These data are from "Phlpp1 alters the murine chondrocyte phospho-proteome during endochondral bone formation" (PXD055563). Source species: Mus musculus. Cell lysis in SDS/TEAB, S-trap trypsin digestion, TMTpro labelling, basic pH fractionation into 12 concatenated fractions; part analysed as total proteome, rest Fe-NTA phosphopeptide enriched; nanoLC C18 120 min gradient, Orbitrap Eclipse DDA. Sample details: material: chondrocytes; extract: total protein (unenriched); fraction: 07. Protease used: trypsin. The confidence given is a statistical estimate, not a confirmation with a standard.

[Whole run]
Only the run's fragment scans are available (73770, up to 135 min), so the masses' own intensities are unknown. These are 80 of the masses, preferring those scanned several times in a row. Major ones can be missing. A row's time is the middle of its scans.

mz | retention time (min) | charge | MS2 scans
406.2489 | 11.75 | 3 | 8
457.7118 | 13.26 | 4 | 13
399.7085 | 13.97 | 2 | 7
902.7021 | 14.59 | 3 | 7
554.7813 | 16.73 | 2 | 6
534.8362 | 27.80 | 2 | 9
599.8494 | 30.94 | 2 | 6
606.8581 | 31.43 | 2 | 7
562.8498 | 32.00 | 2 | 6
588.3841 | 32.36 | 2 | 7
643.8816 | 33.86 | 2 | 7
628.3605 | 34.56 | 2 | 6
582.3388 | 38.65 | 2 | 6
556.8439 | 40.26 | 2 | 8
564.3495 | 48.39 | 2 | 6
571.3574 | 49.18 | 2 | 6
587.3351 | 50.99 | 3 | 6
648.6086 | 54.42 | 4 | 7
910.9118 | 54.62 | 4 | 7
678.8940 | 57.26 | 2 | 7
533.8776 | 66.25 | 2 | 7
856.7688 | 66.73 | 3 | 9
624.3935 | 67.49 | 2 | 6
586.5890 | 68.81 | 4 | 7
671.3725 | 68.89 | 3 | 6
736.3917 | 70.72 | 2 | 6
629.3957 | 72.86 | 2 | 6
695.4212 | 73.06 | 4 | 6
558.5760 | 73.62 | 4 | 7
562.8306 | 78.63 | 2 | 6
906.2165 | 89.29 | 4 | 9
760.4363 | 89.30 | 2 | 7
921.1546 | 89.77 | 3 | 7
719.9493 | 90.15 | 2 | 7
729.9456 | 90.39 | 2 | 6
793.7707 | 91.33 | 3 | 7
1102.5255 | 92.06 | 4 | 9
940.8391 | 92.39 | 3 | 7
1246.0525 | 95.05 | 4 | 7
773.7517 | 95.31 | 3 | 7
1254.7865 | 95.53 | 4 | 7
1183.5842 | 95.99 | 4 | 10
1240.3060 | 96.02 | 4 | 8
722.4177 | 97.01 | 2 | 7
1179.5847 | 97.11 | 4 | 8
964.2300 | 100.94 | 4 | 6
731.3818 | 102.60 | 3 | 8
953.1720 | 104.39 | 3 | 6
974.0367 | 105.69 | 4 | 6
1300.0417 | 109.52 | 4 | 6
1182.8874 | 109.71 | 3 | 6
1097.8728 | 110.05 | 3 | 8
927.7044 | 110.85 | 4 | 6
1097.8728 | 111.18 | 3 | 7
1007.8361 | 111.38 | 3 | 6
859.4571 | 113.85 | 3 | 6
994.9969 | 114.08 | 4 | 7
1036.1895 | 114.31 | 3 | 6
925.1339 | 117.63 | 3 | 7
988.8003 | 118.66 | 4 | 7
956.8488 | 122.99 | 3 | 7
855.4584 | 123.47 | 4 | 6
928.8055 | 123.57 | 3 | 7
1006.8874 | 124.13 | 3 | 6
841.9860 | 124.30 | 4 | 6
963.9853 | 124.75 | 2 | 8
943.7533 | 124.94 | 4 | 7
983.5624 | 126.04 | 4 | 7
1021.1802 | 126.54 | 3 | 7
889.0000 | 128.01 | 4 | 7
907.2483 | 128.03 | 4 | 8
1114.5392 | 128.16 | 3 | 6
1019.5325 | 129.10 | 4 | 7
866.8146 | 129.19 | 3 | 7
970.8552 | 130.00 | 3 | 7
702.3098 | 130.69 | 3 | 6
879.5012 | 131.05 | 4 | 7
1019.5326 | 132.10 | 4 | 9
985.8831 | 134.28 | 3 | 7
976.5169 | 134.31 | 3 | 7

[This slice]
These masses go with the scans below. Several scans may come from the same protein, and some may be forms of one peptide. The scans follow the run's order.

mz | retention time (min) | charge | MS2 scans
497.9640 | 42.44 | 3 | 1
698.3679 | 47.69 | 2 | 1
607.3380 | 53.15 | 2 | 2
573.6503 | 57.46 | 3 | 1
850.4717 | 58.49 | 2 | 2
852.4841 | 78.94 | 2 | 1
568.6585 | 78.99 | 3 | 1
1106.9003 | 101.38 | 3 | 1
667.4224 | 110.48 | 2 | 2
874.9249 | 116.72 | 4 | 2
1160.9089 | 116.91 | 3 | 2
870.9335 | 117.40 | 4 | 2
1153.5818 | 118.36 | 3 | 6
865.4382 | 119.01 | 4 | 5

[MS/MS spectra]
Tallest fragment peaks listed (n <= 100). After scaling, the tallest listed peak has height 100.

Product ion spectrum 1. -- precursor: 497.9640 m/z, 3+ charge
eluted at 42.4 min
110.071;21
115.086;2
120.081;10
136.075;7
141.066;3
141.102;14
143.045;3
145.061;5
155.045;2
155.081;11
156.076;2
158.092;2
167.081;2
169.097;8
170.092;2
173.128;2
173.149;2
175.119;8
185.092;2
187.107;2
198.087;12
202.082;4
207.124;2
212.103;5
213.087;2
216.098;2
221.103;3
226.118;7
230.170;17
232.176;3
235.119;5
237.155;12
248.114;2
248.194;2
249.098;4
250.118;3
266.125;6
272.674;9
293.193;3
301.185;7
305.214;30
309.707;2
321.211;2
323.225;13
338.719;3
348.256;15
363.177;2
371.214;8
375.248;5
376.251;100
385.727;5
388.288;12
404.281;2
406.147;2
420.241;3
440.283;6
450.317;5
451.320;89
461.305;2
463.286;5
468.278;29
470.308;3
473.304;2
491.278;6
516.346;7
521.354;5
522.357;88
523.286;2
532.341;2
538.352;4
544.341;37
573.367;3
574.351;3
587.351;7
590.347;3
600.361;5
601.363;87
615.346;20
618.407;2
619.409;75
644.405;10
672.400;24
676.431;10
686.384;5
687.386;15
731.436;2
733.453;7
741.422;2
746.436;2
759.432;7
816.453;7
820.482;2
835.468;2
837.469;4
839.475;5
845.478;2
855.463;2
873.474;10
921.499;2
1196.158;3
Interpretation: [TMTpro]-APAGASGGPAK[TMTpro]
Posterior probability: 0.99
Close rivals: none found
Source protein: Nucleolar protein 14 (Nop14, Q8R3N1)
What each peak is: 451.320 y1 +K[TMTpro]; 522.357 y2 +A; 619.409 y3 +P; 676.431 y4 +G; 338.719 y4^2+; 733.453 y5 +G; 820.482 y6 +S; 376.251 b1 +[TMTpro]-A; 473.304 b2 +P; 544.341 b3 +A; 601.363 b4 +G; 672.400 b5 +A; 759.432 b6 +S; 816.453 b7 +G; 873.474 b8 +G; 741.422 b6-H2O; 855.463 b8-H2O; 348.256 a1; 516.346 a3; 573.367 a4; 644.405 a5; 731.436 a6; 845.478 a8; 141.102 internal PA-CO; 145.061 internal SG; 155.081 internal GP; 169.097 internal PA; 198.087 internal GAS-H2O; 202.082 internal SGG; 212.103 internal GGP; 216.098 internal GAS; 226.118 internal PAG; 305.214 intact tag

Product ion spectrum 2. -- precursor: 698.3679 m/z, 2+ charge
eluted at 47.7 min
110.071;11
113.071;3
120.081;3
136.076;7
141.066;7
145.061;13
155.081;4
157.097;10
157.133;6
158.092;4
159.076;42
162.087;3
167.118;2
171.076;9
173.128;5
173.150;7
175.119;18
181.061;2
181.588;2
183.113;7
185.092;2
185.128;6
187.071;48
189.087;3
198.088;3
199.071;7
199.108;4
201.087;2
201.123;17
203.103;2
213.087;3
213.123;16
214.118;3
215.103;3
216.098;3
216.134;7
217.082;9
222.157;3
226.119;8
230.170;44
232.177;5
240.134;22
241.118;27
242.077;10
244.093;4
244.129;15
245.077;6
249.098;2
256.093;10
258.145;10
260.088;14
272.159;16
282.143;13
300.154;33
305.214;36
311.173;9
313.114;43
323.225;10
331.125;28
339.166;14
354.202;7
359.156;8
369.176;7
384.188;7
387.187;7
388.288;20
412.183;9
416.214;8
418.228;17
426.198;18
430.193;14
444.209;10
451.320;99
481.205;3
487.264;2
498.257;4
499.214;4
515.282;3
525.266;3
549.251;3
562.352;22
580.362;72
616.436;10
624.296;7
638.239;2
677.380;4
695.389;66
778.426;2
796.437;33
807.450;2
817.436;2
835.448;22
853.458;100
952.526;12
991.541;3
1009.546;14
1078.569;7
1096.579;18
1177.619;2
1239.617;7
Interpretation: DAISGVGTDEK[TMTpro]
Posterior probability: 0.99
Close rivals: none found
Source protein: Annexin A6 (Anxa6, P14824)
What each peak is: 451.320 y1 +K[TMTpro]; 580.362 y2 +E; 695.389 y3 +D; 796.437 y4 +T; 853.458 y5 +G; 952.526 y6 +V; 1009.546 y7 +G; 1096.579 y8 +S; 187.071 b2 +DA; 300.154 b3 +I; 387.187 b4 +S; 444.209 b5 +G; 562.352 y2-H2O; 677.380 y3-H2O; 778.426 y4-H2O; 835.448 y5-H2O; 418.228 y5-H2O^2+; 991.541 y7-H2O; 1078.569 y8-H2O; 282.143 b3-H2O; 369.176 b4-H2O; 426.198 b5-H2O; 525.266 b6-H2O; 159.076 a2; 272.159 a3; 416.214 a5; 145.061 internal SG; 157.097 internal GV; 157.133 internal AI-CO; 173.128 internal IS-CO; 183.113 internal IS-H2O; 185.128 internal AI; 189.087 internal TD-CO; 199.071 internal TD-H2O; 201.123 internal IS; 214.118 internal GVG; 217.082 internal TD; 226.119 internal SGV-H2O; 240.134 internal ISG-H2O; 244.129 internal SGV; 245.077 internal DE; 258.145 internal ISG; 305.214 intact tag

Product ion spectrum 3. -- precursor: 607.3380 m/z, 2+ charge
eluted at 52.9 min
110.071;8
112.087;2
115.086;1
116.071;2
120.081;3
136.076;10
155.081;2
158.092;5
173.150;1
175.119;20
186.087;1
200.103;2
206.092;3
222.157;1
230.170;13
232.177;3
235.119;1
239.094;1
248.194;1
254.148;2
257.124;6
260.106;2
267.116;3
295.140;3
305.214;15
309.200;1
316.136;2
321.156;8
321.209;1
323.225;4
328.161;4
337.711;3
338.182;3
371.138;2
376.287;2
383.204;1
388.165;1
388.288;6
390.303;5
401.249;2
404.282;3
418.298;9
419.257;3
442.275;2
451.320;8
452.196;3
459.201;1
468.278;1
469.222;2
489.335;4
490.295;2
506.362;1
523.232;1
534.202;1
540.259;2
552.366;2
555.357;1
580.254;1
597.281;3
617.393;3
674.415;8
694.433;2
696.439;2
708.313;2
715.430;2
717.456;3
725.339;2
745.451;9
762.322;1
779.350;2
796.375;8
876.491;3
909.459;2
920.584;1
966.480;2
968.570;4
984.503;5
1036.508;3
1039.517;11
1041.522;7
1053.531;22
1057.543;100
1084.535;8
Interpretation: [TMTpro]-IAQGAMYR
Posterior probability: 0.99
Close rivals: none found
Source protein: Annexin A6 (Anxa6, P14824)
What each peak is: 175.119 y1 +R; 338.182 y2 +Y; 469.222 y3 +M; 540.259 y4 +A; 597.281 y5 +G; 725.339 y6 +Q; 796.375 y7 +A; 418.298 b1 +[TMTpro]-I; 489.335 b2 +A; 617.393 b3 +Q; 674.415 b4 +G; 745.451 b5 +A; 876.491 b6 +M; 158.092 y1-NH3; 321.156 y2-NH3; 452.196 y3-NH3; 523.232 y4-NH3; 580.254 y5-NH3; 708.313 y6-NH3; 779.350 y7-NH3; 390.303 a1; 717.456 a5; 257.124 internal AQG; 260.106 internal GAM; 328.161 internal AQGA; 388.165 internal QGAM; 112.087 imm(R-NH3); 136.076 imm(Y); 305.214 intact tag

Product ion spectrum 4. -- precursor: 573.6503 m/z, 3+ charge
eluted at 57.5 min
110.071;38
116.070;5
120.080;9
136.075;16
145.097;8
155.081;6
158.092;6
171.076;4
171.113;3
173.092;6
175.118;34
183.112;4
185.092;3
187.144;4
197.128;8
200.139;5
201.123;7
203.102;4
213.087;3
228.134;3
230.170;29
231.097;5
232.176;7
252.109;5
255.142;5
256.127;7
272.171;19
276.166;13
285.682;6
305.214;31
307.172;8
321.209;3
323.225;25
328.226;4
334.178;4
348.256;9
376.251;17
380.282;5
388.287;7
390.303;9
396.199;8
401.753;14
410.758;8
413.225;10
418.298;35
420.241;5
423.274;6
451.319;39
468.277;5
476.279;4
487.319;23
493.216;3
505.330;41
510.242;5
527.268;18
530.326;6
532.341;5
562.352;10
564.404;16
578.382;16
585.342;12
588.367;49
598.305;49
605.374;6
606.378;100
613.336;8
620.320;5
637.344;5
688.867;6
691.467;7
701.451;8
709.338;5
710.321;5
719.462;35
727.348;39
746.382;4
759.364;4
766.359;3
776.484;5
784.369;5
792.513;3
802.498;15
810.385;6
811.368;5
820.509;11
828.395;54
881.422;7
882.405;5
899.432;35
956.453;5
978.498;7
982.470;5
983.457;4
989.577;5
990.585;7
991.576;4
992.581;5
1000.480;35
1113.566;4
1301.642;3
Interpretation: [TMTpro]-LSTLTATEANHTR
Posterior probability: 0.99
Close rivals: none found
Source protein: Nucleolar protein 14 (Nop14, Q8R3N1)
What each peak is: 175.118 y1 +R; 276.166 y2 +T; 413.225 y3 +H; 527.268 y4 +N; 598.305 y5 +A; 727.348 y6 +E; 828.395 y7 +T; 899.432 y8 +A; 1000.480 y9 +T; 1113.566 y10 +L; 1301.642 y12 +ST; 418.298 b1 +[TMTpro]-L; 505.330 b2 +S; 606.378 b3 +T; 719.462 b4 +L; 820.509 b5 +T; 158.092 y1-NH3; 396.199 y3-NH3; 510.242 y4-NH3; 709.338 y6-H2O; 710.321 y6-NH3; 810.385 y7-H2O; 811.368 y7-NH3; 881.422 y8-H2O; 882.405 y8-NH3; 982.470 y9-H2O; 983.457 y9-NH3; 487.319 b2-H2O; 588.367 b3-H2O; 701.451 b4-H2O; 802.498 b5-H2O; 390.303 a1; 578.382 a3; 691.467 a4; 792.513 a5; 145.097 internal TA-CO; 155.081 internal TA-H2O; 173.092 internal TA; 203.102 internal TE-CO; 213.087 internal TE-H2O; 231.097 internal TE; 252.109 internal NH; 110.071 imm(H); 305.214 intact tag

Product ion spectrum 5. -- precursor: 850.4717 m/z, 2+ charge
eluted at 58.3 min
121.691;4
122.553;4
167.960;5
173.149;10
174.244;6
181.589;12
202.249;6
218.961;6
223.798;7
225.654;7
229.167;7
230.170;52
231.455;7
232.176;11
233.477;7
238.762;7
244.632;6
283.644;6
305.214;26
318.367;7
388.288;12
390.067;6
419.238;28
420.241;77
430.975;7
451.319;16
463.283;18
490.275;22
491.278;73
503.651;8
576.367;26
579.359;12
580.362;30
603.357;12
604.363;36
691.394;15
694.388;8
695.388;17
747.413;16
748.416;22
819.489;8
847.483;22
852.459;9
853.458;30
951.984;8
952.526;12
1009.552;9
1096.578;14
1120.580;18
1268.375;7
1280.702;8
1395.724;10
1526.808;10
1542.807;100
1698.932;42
Relative to scan 2, the neutral mass is about 304.21 Da heavier. Shared peaks include that scan's y1, y2, y3, y5, y6, y7 and y8. Shifted by that mass: scan 2's b2 to 491.278, b3 to 604.363, b4 to 691.394, b5 to 748.416.
Interpretation: [TMTpro]-DAISGVGTDEK[TMTpro]
Posterior probability: 0.99
Close rivals: none found
Source protein: Annexin A6 (Anxa6, P14824)
What each peak is: 451.319 y1 +K[TMTpro]; 580.362 y2 +E; 695.388 y3 +D; 853.458 y5 +GT; 952.526 y6 +V; 1009.552 y7 +G; 1096.578 y8 +S; 1280.702 y10 +AI; 420.241 b1 +[TMTpro]-D; 491.278 b2 +A; 604.363 b3 +I; 691.394 b4 +S; 748.416 b5 +G; 847.483 b6 +V; 1120.580 b9 +GTD; 463.283 a2; 576.367 a3; 819.489 a6; 305.214 intact tag

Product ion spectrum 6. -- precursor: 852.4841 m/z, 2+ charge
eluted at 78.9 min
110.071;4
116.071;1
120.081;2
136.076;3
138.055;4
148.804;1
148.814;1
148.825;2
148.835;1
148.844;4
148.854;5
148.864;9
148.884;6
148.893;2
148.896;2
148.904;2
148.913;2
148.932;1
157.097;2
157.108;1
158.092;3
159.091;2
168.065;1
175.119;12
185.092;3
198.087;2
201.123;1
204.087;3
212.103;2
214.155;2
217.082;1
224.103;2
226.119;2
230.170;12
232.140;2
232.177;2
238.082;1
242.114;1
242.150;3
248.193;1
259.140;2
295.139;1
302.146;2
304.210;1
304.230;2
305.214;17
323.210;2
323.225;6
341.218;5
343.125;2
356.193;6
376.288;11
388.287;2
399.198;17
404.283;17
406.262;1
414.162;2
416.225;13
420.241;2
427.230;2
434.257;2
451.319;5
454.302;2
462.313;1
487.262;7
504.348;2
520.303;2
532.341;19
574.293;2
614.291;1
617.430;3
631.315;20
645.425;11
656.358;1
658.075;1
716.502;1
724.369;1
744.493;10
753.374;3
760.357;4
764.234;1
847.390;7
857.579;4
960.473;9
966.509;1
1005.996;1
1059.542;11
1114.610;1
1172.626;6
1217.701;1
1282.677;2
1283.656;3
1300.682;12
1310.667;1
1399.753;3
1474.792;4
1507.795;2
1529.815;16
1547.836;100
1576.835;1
Interpretation: [TMTpro]-VQIVLSEGSAPSGR
Posterior probability: 0.99
Close rivals: none found
Source protein: Sushi domain-containing protein 6 (Susd6, Q8BGE4)
What each peak is: 175.119 y1 +R; 232.140 y2 +G; 416.225 y4 +PS; 487.262 y5 +A; 574.293 y6 +S; 631.315 y7 +G; 760.357 y8 +E; 847.390 y9 +S; 960.473 y10 +L; 1059.542 y11 +V; 1172.626 y12 +I; 1300.682 y13 +Q; 404.283 b1 +[TMTpro]-V; 532.341 b2 +Q; 645.425 b3 +I; 744.493 b4 +V; 857.579 b5 +L; 1217.701 b9; 157.108 y1-H2O; 158.092 y1-NH3; 302.146 y3-NH3; 399.198 y4-NH3; 614.291 y7-NH3; 1282.677 y13-H2O; 1283.656 y13-NH3; 376.288 a1; 504.348 a2; 617.430 a3; 716.502 a4; 157.097 internal PS-CO; 185.092 internal PS; 201.123 internal LS; 214.155 internal QI-CO; 217.082 internal SE; 224.103 internal PSG-H2O; 242.114 internal PSG; 242.150 internal QI; 341.218 internal QIV; 454.302 internal QIVL; 305.214 intact tag

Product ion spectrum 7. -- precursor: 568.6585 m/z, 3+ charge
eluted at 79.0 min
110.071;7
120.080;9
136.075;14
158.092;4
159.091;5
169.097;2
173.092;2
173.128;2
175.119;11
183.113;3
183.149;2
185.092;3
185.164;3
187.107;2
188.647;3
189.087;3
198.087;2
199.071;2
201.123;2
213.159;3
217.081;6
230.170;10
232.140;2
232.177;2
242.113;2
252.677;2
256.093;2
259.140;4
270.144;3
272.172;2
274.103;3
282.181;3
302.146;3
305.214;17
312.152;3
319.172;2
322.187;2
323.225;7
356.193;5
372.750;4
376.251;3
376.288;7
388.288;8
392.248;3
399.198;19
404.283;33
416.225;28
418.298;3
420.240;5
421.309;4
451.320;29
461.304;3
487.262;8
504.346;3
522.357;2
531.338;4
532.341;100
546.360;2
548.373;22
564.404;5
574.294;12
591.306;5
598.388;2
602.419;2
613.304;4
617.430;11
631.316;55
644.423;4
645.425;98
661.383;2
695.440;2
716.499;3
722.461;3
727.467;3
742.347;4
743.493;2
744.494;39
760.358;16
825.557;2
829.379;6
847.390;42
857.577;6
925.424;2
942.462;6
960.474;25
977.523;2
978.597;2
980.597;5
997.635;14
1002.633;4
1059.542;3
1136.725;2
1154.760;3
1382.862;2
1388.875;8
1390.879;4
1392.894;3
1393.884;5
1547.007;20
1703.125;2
Same neutral mass as scan 6, at another charge and at about the same time. Recurring here: that scan's y4, y5, y6, y7, y8, y9, y10 and y11.
Interpretation: [TMTpro]-VQIVLSEGSAPSGR
Posterior probability: 0.99
Close rivals: none found
Source protein: Sushi domain-containing protein 6 (Susd6, Q8BGE4)
What each peak is: 175.119 y1 +R; 232.140 y2 +G; 319.172 y3 +S; 416.225 y4 +P; 487.262 y5 +A; 574.294 y6 +S; 631.316 y7 +G; 760.358 y8 +E; 847.390 y9 +S; 960.474 y10 +L; 1059.542 y11 +V; 404.283 b1 +[TMTpro]-V; 532.341 b2 +Q; 645.425 b3 +I; 744.494 b4 +V; 857.577 b5 +L; 158.092 y1-NH3; 302.146 y3-NH3; 399.198 y4-NH3; 613.304 y7-H2O; 742.347 y8-H2O; 829.379 y9-H2O; 942.462 y10-H2O; 727.467 b4-NH3; 376.288 a1; 504.346 a2; 617.430 a3; 716.499 a4; 169.097 internal AP; 173.128 internal LS-CO; 183.113 internal LS-H2O; 185.092 internal PS; 185.164 internal IV-CO; 189.087 internal SE-CO; 199.071 internal SE-H2O; 201.123 internal LS; 213.159 internal IV; 217.081 internal SE; 242.113 internal PSG; 256.093 internal SEG-H2O; 274.103 internal SEG; 305.214 intact tag

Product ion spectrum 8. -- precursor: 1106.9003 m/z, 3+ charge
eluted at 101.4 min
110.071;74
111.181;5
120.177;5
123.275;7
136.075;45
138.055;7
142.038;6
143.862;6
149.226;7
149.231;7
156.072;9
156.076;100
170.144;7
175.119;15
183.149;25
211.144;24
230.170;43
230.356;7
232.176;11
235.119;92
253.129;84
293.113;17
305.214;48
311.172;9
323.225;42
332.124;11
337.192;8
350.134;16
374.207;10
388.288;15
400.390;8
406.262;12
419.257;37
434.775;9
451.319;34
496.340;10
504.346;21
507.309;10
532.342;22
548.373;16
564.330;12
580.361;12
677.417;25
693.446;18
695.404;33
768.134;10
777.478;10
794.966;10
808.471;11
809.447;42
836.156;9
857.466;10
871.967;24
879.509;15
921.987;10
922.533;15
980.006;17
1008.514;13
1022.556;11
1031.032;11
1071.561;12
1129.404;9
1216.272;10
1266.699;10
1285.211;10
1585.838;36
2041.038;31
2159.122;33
Interpretation: [TMTpro]-NIYNLNEDEELTHYGQSLADIEK[TMTpro] with an M+2 precursor
Posterior probability: 0.90
Close rivals: none found
Source protein: Nucleolar protein 14 (Nop14, Q8R3N1)
What each peak is: 451.319 y1 +K[TMTpro]; 580.361 y2 +E; 693.446 y3 +I; 808.471 y4 +D; 879.509 y5 +A; 419.257 b1 +[TMTpro]-N; 532.342 b2 +I; 695.404 b3 +Y; 809.447 b4 +N; 922.533 b5 +L; 504.346 a2; 110.071 imm(H); 136.075 imm(Y); 305.214 intact tag

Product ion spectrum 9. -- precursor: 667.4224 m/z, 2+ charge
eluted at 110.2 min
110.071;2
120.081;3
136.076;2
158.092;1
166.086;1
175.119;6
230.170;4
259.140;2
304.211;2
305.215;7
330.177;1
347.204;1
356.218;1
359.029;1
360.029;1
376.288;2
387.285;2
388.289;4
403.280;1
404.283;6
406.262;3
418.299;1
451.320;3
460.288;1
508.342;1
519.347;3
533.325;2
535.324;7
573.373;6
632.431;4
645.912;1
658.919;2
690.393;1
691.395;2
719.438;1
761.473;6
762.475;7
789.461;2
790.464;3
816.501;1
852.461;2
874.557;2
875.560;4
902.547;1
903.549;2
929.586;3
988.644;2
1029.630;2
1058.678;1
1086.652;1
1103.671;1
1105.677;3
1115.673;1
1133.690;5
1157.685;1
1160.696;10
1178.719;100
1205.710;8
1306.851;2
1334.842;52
Interpretation: [TMTpro]-TLIEILATR
Posterior probability: 0.90
Close rivals: none found
Source protein: Annexin A6 (Anxa6, P14824)
What each peak is: 175.119 y1 +R; 347.204 y3 +AT; 460.288 y4 +L; 573.373 y5 +I; 406.262 b1 +[TMTpro]-T; 519.347 b2 +L; 632.431 b3 +I; 761.473 b4 +E; 874.557 b5 +I; 1058.678 b7 +LA; 158.092 y1-NH3; 259.140 y2-NH3; 330.177 y3-NH3; 305.215 intact tag

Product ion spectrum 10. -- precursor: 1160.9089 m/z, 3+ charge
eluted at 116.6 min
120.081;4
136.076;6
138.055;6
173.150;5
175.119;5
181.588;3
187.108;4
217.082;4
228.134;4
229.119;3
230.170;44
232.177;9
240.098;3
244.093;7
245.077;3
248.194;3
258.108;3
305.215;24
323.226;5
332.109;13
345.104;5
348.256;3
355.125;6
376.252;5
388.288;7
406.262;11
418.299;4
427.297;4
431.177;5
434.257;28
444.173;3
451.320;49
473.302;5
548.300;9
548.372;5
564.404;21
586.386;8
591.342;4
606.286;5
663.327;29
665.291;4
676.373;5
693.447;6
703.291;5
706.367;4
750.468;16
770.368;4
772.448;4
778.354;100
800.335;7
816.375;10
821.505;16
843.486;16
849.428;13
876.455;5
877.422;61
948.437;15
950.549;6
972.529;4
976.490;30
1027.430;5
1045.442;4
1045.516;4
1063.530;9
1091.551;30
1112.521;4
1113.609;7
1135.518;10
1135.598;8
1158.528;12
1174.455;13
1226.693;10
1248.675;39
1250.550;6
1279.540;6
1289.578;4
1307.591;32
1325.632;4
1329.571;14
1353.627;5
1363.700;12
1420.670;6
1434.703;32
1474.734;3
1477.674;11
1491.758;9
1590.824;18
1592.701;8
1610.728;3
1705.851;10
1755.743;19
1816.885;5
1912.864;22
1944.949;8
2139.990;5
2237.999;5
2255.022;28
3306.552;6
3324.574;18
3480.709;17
Interpretation: [TMTpro]-ENDDVVSEDLVQQDVQDLYEAGELK[TMTpro] + a sodium ion in place of a proton (+21.982 Da) (site open)
Posterior probability: 0.90
Close rivals: none found
Source protein: Annexin A6 (Anxa6, P14824)
What each peak is: 451.320 y1 +K[TMTpro]; 564.404 y2 +L; 693.447 y3 +E; 750.468 y4 +G; 821.505 y5 +A; 950.549 y6 +E; 1113.609 y7 +Y; 1226.693 y8 +L; 1363.700 y9 +D[Cation:Na]; 1491.758 y10 +Q; 1590.824 y11 +V; 1705.851 y12 +D; 434.257 b1 +[TMTpro]-E; 548.300 b2 +N; 663.327 b3 +D; 778.354 b4 +D; 877.422 b5 +V; 976.490 b6 +V; 1063.530 b7 +S; 1307.591 b9 +ED; 1420.670 b10 +L; 2255.022 b17; 1474.734 y10-NH3; 1816.885 y13-NH3; 1944.949 y14-NH3; 1045.516 b7-H2O; 1289.578 b9-H2O; 2237.999 b17-NH3; 406.262 a1; 849.428 a5; 3480.709 prec; 187.108 internal VS; 217.082 internal SE; 228.134 internal VQ; 229.119 internal DL; 240.098 internal EAG-H2O; 244.093 internal QD; 245.077 internal ED; 258.108 internal EAG; 332.109 internal SED; 345.104 internal NDD; 431.177 internal VSED; 444.173 internal NDDV; 136.076 imm(Y); 305.215 intact tag

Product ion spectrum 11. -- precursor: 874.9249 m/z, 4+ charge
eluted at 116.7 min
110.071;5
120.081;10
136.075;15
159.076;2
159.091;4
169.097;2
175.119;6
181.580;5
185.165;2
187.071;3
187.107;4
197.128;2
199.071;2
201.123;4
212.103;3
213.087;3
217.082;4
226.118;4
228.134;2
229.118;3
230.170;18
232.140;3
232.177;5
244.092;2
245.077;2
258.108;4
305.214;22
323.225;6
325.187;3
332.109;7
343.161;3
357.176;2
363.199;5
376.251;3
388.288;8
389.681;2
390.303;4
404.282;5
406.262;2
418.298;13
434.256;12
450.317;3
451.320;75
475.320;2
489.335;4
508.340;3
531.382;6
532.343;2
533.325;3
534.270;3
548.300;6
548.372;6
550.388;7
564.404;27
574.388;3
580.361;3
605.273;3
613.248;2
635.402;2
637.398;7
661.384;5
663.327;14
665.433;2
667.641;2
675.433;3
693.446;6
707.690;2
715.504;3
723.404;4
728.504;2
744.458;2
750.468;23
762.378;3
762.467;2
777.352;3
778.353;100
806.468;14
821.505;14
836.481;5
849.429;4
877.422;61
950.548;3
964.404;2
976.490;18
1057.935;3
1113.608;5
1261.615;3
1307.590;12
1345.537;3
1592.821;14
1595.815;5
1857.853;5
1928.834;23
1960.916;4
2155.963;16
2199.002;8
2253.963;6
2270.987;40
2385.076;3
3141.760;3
Relative to scan 10, the neutral mass is about 15.97 Da heavier. Shared peaks include scan 10's b9, y1, y2, y3, y4, y5, y6 and y7. Shifted by that mass: that scan's b17 to 2270.987.
Interpretation: [TMTpro]-ENDDVVSEDLVQQDVQDLYEAGELK[TMTpro] with a calcium ion in place of two protons (+37.947 Da) (unlocalised)
Posterior probability: 0.90
Close rivals: none found
Source protein: Annexin A6 (Anxa6, P14824)
What each peak is: 451.320 y1 +K[TMTpro]; 564.404 y2 +L; 693.446 y3 +E; 750.468 y4 +G; 821.505 y5 +A; 950.548 y6 +E; 1113.608 y7 +Y; 434.256 b1 +[TMTpro]-E; 548.300 b2 +N; 663.327 b3 +D; 778.353 b4 +D; 877.422 b5 +V; 976.490 b6 +V; 1307.590 b9 +SED; 1928.834 b14; 2155.963 b16 +VQ; 2270.987 b17 +D; 675.433 y3-H2O; 1960.916 y14-NH3; 2253.963 b17-NH3; 406.262 a1; 849.429 a5; 159.076 internal GE-CO; 169.097 internal VS-H2O; 187.071 internal GE; 187.107 internal VS; 199.071 internal SE-H2O; 201.123 internal DL-CO; 217.082 internal SE; 228.134 internal VQ; 229.118 internal DL; 244.092 internal QD; 245.077 internal ED; 258.108 internal EAG; 332.109 internal SED; 343.161 internal VQD; 357.176 internal QDL; 136.075 imm(Y); 305.214 intact tag

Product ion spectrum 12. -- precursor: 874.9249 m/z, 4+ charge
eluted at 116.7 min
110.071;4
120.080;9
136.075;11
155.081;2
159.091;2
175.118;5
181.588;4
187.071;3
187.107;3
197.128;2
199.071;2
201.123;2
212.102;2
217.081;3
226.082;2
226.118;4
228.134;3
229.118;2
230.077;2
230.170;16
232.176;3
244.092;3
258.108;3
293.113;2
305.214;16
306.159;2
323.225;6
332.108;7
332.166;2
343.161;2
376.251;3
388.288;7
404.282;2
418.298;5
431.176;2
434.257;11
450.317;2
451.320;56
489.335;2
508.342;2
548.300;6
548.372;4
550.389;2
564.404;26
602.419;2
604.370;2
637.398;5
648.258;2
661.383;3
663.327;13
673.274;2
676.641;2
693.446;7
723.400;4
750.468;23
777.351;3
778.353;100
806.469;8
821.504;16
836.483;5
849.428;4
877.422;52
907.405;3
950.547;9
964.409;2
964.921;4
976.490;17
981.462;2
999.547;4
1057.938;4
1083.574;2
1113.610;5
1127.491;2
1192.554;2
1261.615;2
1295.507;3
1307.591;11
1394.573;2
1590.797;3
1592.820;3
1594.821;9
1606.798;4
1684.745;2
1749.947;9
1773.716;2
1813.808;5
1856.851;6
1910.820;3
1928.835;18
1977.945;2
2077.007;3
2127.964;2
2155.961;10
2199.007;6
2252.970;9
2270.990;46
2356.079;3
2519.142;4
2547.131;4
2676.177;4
The same precursor as scan 11 and at about the same time. Shared peaks include scan 11's b17, y1, y2, y3, y4, y5, y6 and y7.
Interpretation: [TMTpro]-ENDDVVSEDLVQQDVQDLYEAGELK[TMTpro] with a calcium ion in place of two protons (+37.947 Da) (unlocalised)
Posterior probability: 0.90
Close rivals: none found
Source protein: Annexin A6 (Anxa6, P14824)
What each peak is: 451.320 y1 +K[TMTpro]; 564.404 y2 +L; 693.446 y3 +E; 750.468 y4 +G; 821.504 y5 +A; 950.547 y6 +E; 1113.610 y7 +Y; 1977.945 y14; 2077.007 y15 +V; 434.257 b1 +[TMTpro]-E; 548.300 b2 +N; 663.327 b3 +D; 778.353 b4 +D; 877.422 b5 +V; 976.490 b6 +V; 1192.554 b8 +SE; 1307.591 b9 +D; 1928.835 b14; 2155.961 b16 +VQ; 2270.990 b17 +D; 2547.131 b19 +LY; 2676.177 b20 +E; 1910.820 b14-H2O; 2252.970 b17-H2O; 849.428 a5; 2127.964 a16; 2519.142 a19; 187.071 internal GE; 187.107 internal VS; 199.071 internal SE-H2O; 201.123 internal DL-CO; 217.081 internal SE; 228.134 internal VQ; 229.118 internal DL; 230.077 internal ND; 244.092 internal QD; 258.108 internal EAG; 293.113 internal YE; 332.108 internal SED; 343.161 internal VQD; 431.176 internal VSED; 136.075 imm(Y); 305.214 intact tag

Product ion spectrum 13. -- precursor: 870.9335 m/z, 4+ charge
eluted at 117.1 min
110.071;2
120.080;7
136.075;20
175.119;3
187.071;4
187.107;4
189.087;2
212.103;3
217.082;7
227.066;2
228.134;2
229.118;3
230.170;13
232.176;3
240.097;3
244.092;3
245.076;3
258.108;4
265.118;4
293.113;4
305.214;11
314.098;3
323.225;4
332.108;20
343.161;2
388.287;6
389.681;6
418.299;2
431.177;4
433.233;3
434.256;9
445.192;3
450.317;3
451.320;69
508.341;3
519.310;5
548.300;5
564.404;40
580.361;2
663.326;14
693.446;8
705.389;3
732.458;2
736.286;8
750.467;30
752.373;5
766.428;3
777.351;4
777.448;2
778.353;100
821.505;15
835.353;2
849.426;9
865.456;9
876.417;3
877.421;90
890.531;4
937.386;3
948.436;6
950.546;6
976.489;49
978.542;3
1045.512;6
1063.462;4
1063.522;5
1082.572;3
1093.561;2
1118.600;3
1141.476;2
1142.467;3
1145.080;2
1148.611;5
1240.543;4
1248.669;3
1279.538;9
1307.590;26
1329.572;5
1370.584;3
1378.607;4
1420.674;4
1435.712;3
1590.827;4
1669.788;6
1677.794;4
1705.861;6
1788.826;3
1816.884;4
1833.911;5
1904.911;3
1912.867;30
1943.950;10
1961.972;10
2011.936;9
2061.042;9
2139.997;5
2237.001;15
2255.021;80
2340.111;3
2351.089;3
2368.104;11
Same neutral mass as scan 10, in a different charge state and at about the same time. A modification may sit on another residue here, which would move the fragments between the two sites. Shared peaks include that scan's b17, y1, y2, y3, y4, y5, y6 and y12.
Interpretation: [TMTpro]-ENDDVVSEDLVQQDVQDLYEAGELK[TMTpro] + a sodium ion in place of a proton (+21.982 Da) (site open)
Posterior probability: 0.90
Close rivals: none found
Source protein: Annexin A6 (Anxa6, P14824)
What each peak is: 451.320 y1 +K[TMTpro]; 564.404 y2 +L; 693.446 y3 +E; 750.467 y4 +G; 821.505 y5 +A; 950.546 y6 +E; 1705.861 y12; 1833.911 y13 +Q; 1961.972 y14 +Q; 2061.042 y15 +V; 1145.080 y17^2+ +DL; 434.256 b1 +[TMTpro]-E; 548.300 b2 +N; 663.326 b3 +D; 778.353 b4 +D; 877.421 b5 +V; 976.489 b6 +V; 1063.522 b7 +S; 1307.590 b9 +ED; 1420.674 b10 +L; 1912.867 b14; 2011.936 b15 +V; 2139.997 b16 +Q; 2255.021 b17 +D; 2368.104 b18 +L; 732.458 y4-H2O; 1816.884 y13-NH3; 1943.950 y14-H2O; 1045.512 b7-H2O; 2237.001 b17-H2O; 2351.089 b18-NH3; 849.426 a5; 2340.111 a18; 187.071 internal GE; 187.107 internal VS; 189.087 internal SE-CO; 217.082 internal SE; 227.066 internal ED-H2O; 228.134 internal VQ; 229.118 internal DL; 240.097 internal EAG-H2O; 244.092 internal QD; 245.076 internal ED; 258.108 internal EAG; 265.118 internal YE-CO; 293.113 internal YE; 314.098 internal SED-H2O; 332.108 internal SED; 343.161 internal VQD; 431.177 internal VSED; 445.192 internal SEDL; 136.075 imm(Y); 305.214 intact tag

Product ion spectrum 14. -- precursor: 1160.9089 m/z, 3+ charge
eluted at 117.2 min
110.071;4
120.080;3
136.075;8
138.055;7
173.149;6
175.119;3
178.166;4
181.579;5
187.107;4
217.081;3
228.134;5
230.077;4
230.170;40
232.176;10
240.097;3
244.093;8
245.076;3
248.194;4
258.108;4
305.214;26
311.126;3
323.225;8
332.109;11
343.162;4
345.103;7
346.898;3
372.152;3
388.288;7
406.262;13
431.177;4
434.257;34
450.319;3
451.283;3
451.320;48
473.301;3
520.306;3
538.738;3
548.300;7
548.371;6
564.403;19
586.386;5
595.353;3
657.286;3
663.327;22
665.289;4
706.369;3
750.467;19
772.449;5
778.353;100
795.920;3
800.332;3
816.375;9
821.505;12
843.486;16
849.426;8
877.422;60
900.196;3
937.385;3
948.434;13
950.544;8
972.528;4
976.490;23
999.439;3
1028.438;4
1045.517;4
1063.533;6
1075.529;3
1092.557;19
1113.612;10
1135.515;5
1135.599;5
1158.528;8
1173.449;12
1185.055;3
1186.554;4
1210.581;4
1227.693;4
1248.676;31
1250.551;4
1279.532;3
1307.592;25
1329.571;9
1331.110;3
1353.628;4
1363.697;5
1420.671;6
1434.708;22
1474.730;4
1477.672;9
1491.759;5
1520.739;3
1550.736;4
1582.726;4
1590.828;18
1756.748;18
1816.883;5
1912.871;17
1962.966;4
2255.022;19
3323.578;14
Same precursor as scan 10. A modification may sit on another residue here, which would move the fragments between the two sites. Recurring here: that scan's b10, y1, y2, y4, y5, y9, y10 and y11.
Interpretation: [TMTpro]-ENDDVVSEDLVQQDVQDLYEAGELK[TMTpro] plus a sodium ion in place of a proton (+21.982 Da), site not determined
Posterior probability: 0.90
Close rivals: none found
Source protein: Annexin A6 (Anxa6, P14824)
What each peak is: 451.320 y1 +K[TMTpro]; 564.403 y2 +L; 750.467 y4 +GE; 821.505 y5 +A; 972.528 y6 +E[Cation:Na]; 1135.599 y7 +Y; 1248.676 y8 +L; 1363.697 y9 +D; 1491.759 y10 +Q; 1590.828 y11 +V; 795.920 y11^2+; 434.257 b1 +[TMTpro]-E; 548.300 b2 +N; 663.327 b3 +D; 778.353 b4 +D; 877.422 b5 +V; 976.490 b6 +V; 1307.592 b9 +SED; 1420.671 b10 +L; 1474.730 y10-NH3; 1816.883 y13-NH3; 1045.517 b7-H2O; 406.262 a1; 520.306 a2; 849.426 a5; 187.107 internal VS; 217.081 internal SE; 228.134 internal VQ; 230.077 internal ND; 240.097 internal AGE-H2O; 244.093 internal QD; 245.076 internal ED; 258.108 internal AGE; 332.109 internal SED; 343.162 internal QDV; 345.103 internal NDD; 372.152 internal QQD; 431.177 internal VSED; 136.075 imm(Y); 305.214 intact tag

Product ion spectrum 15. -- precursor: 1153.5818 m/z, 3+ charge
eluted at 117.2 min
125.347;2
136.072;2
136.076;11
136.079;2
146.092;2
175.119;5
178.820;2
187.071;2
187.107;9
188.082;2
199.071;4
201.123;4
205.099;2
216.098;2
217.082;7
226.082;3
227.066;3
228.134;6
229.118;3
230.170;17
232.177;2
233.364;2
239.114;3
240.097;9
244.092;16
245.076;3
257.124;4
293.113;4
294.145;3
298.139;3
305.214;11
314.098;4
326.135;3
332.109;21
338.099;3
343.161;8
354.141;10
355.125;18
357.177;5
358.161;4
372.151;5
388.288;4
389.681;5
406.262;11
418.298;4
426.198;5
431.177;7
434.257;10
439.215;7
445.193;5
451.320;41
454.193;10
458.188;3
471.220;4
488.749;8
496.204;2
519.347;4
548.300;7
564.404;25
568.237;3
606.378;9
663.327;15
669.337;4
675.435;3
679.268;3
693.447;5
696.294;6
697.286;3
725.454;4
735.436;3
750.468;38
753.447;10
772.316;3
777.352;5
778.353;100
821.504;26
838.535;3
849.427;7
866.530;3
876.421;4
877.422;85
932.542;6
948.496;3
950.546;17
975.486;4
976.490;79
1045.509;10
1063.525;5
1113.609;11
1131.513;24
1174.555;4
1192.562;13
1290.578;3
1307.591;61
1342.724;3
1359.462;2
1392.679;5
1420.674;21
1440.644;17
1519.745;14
Compared with scan 10, the neutral mass is about 21.98 Da lighter. Recurring here: that scan's b10, y1, y2, y3, y4, y5, y6 and y7.
Interpretation: [TMTpro]-ENDDVVSEDLVQQDVQDLYEAGELK[TMTpro]
Posterior probability: 0.99
Close rivals: none found
Source protein: Annexin A6 (Anxa6, P14824)
What each peak is: 451.320 y1 +K[TMTpro]; 564.404 y2 +L; 693.447 y3 +E; 750.468 y4 +G; 821.504 y5 +A; 950.546 y6 +E; 1113.609 y7 +Y; 434.257 b1 +[TMTpro]-E; 548.300 b2 +N; 663.327 b3 +D; 778.353 b4 +D; 877.422 b5 +V; 976.490 b6 +V; 1063.525 b7 +S; 1192.562 b8 +E; 1307.591 b9 +D; 1420.674 b10 +L; 1519.745 b11 +V; 675.435 y3-H2O; 932.542 y6-H2O; 1045.509 b7-H2O; 1174.555 b8-H2O; 406.262 a1; 849.427 a5; 948.496 a6; 1392.679 a10; 187.071 internal GE; 187.107 internal VS; 199.071 internal SE-H2O; 201.123 internal DL-CO; 216.098 internal QD-CO; 217.082 internal SE; 227.066 internal ED-H2O; 228.134 internal VQ; 229.118 internal DL; 244.092 internal QD; 245.076 internal ED; 257.124 internal QQ; 293.113 internal YE; 314.098 internal SED-H2O; 332.109 internal SED; 343.161 internal QDV; 357.177 internal QDL; 358.161 internal EDL; 372.151 internal QQD; 431.177 internal VSED; 445.193 internal SEDL; 458.188 internal DVQD; 471.220 internal VQQD; 136.076 imm(Y); 305.214 intact tag

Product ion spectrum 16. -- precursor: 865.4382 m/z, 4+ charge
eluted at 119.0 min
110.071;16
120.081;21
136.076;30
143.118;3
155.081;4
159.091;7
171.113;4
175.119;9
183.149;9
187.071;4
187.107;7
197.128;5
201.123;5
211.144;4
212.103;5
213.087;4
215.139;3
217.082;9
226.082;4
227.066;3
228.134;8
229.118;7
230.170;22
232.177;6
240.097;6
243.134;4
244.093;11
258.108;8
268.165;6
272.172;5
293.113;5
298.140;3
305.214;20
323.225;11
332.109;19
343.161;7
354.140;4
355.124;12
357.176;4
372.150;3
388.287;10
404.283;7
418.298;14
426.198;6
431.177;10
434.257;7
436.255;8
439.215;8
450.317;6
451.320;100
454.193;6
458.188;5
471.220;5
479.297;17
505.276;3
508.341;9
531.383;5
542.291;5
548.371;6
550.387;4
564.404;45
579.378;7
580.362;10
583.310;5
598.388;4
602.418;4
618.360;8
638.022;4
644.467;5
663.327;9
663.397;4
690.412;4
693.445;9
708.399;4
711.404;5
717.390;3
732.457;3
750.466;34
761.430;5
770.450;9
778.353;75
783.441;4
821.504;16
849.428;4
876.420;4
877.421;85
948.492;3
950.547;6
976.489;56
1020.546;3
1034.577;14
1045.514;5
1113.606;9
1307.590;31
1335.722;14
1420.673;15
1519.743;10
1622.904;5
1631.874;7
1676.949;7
Same neutral mass as scan 15, in a different charge state, but 2 min later. Recurring here: that scan's b11, y1, y2, y3, y4, y5, y6 and y7.
Interpretation: [TMTpro]-ENDDVVSEDLVQQDVQDLYEAGELK[TMTpro]
Posterior probability: 0.99
Close rivals: none found
Source protein: Annexin A6 (Anxa6, P14824)
What each peak is: 451.320 y1 +K[TMTpro]; 564.404 y2 +L; 693.445 y3 +E; 750.466 y4 +G; 821.504 y5 +A; 950.547 y6 +E; 1113.606 y7 +Y; 434.257 b1 +[TMTpro]-E; 663.327 b3 +ND; 778.353 b4 +D; 877.421 b5 +V; 976.489 b6 +V; 1307.590 b9 +SED; 1420.673 b10 +L; 1519.743 b11 +V; 732.457 y4-H2O; 1045.514 b7-H2O; 849.428 a5; 948.492 a6; 187.071 internal GE; 187.107 internal VS; 201.123 internal DL-CO; 215.139 internal EL-CO; 217.082 internal SE; 228.134 internal VQ; 229.118 internal DL; 240.097 internal EAG-H2O; 243.134 internal EL; 244.093 internal QD; 258.108 internal EAG; 293.113 internal YE; 332.109 internal SED; 343.161 internal QDV; 357.176 internal QDL; 372.150 internal QQD; 431.177 internal VSED; 458.188 internal DVQD; 471.220 internal VQQD; 136.076 imm(Y); 305.214 intact tag

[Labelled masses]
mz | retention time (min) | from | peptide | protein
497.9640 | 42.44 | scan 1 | [TMTpro]-APAGASGGPAK[TMTpro] | Nop14
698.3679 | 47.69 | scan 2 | DAISGVGTDEK[TMTpro] | Anxa6
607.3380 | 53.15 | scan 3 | [TMTpro]-IAQGAMYR | Anxa6
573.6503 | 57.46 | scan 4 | [TMTpro]-LSTLTATEANHTR | Nop14
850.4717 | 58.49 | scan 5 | [TMTpro]-DAISGVGTDEK[TMTpro] | Anxa6
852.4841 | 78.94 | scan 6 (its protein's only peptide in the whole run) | [TMTpro]-VQIVLSEGSAPSGR | Susd6 (rests on one peptide)
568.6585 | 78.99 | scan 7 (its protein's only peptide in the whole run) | [TMTpro]-VQIVLSEGSAPSGR | Susd6 (rests on one peptide)
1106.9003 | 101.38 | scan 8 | [TMTpro]-NIYNLNEDEELTHYGQSLADIEK[TMTpro] with an M+2 precursor | Nop14
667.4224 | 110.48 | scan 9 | [TMTpro]-TLIEILATR | Anxa6
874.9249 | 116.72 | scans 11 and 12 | [TMTpro]-ENDDVVSEDLVQQDVQDLYEAGELK[TMTpro] and a calcium ion in place of two protons (+37.947 Da), position not fixed by the fragments | Anxa6
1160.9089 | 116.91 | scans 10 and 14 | [TMTpro]-ENDDVVSEDLVQQDVQDLYEAGELK[TMTpro] plus a sodium ion in place of a proton (+21.982 Da), site not determined | Anxa6
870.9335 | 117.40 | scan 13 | [TMTpro]-ENDDVVSEDLVQQDVQDLYEAGELK[TMTpro], carrying a sodium ion in place of a proton (+21.982 Da) at an undetermined site | Anxa6
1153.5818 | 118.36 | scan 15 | [TMTpro]-ENDDVVSEDLVQQDVQDLYEAGELK[TMTpro] | Anxa6
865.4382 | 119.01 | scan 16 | [TMTpro]-ENDDVVSEDLVQQDVQDLYEAGELK[TMTpro] | Anxa6

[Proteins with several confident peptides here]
- Scans 1, 4 and 8: 3 peptides of Nucleolar protein 14 (Nop14, Q8R3N1). These scans cover residues 16-26, 117-139 and 675-687 of its 860 residues.
- Scans 2, 3, 5, 9, 10, 11, 12, 13, 14, 15 and 16: 4 peptides of Annexin A6 (Anxa6, P14824). These scans cover residues 4-11, 103-113, 167-191 and 457-465 of its 673 residues.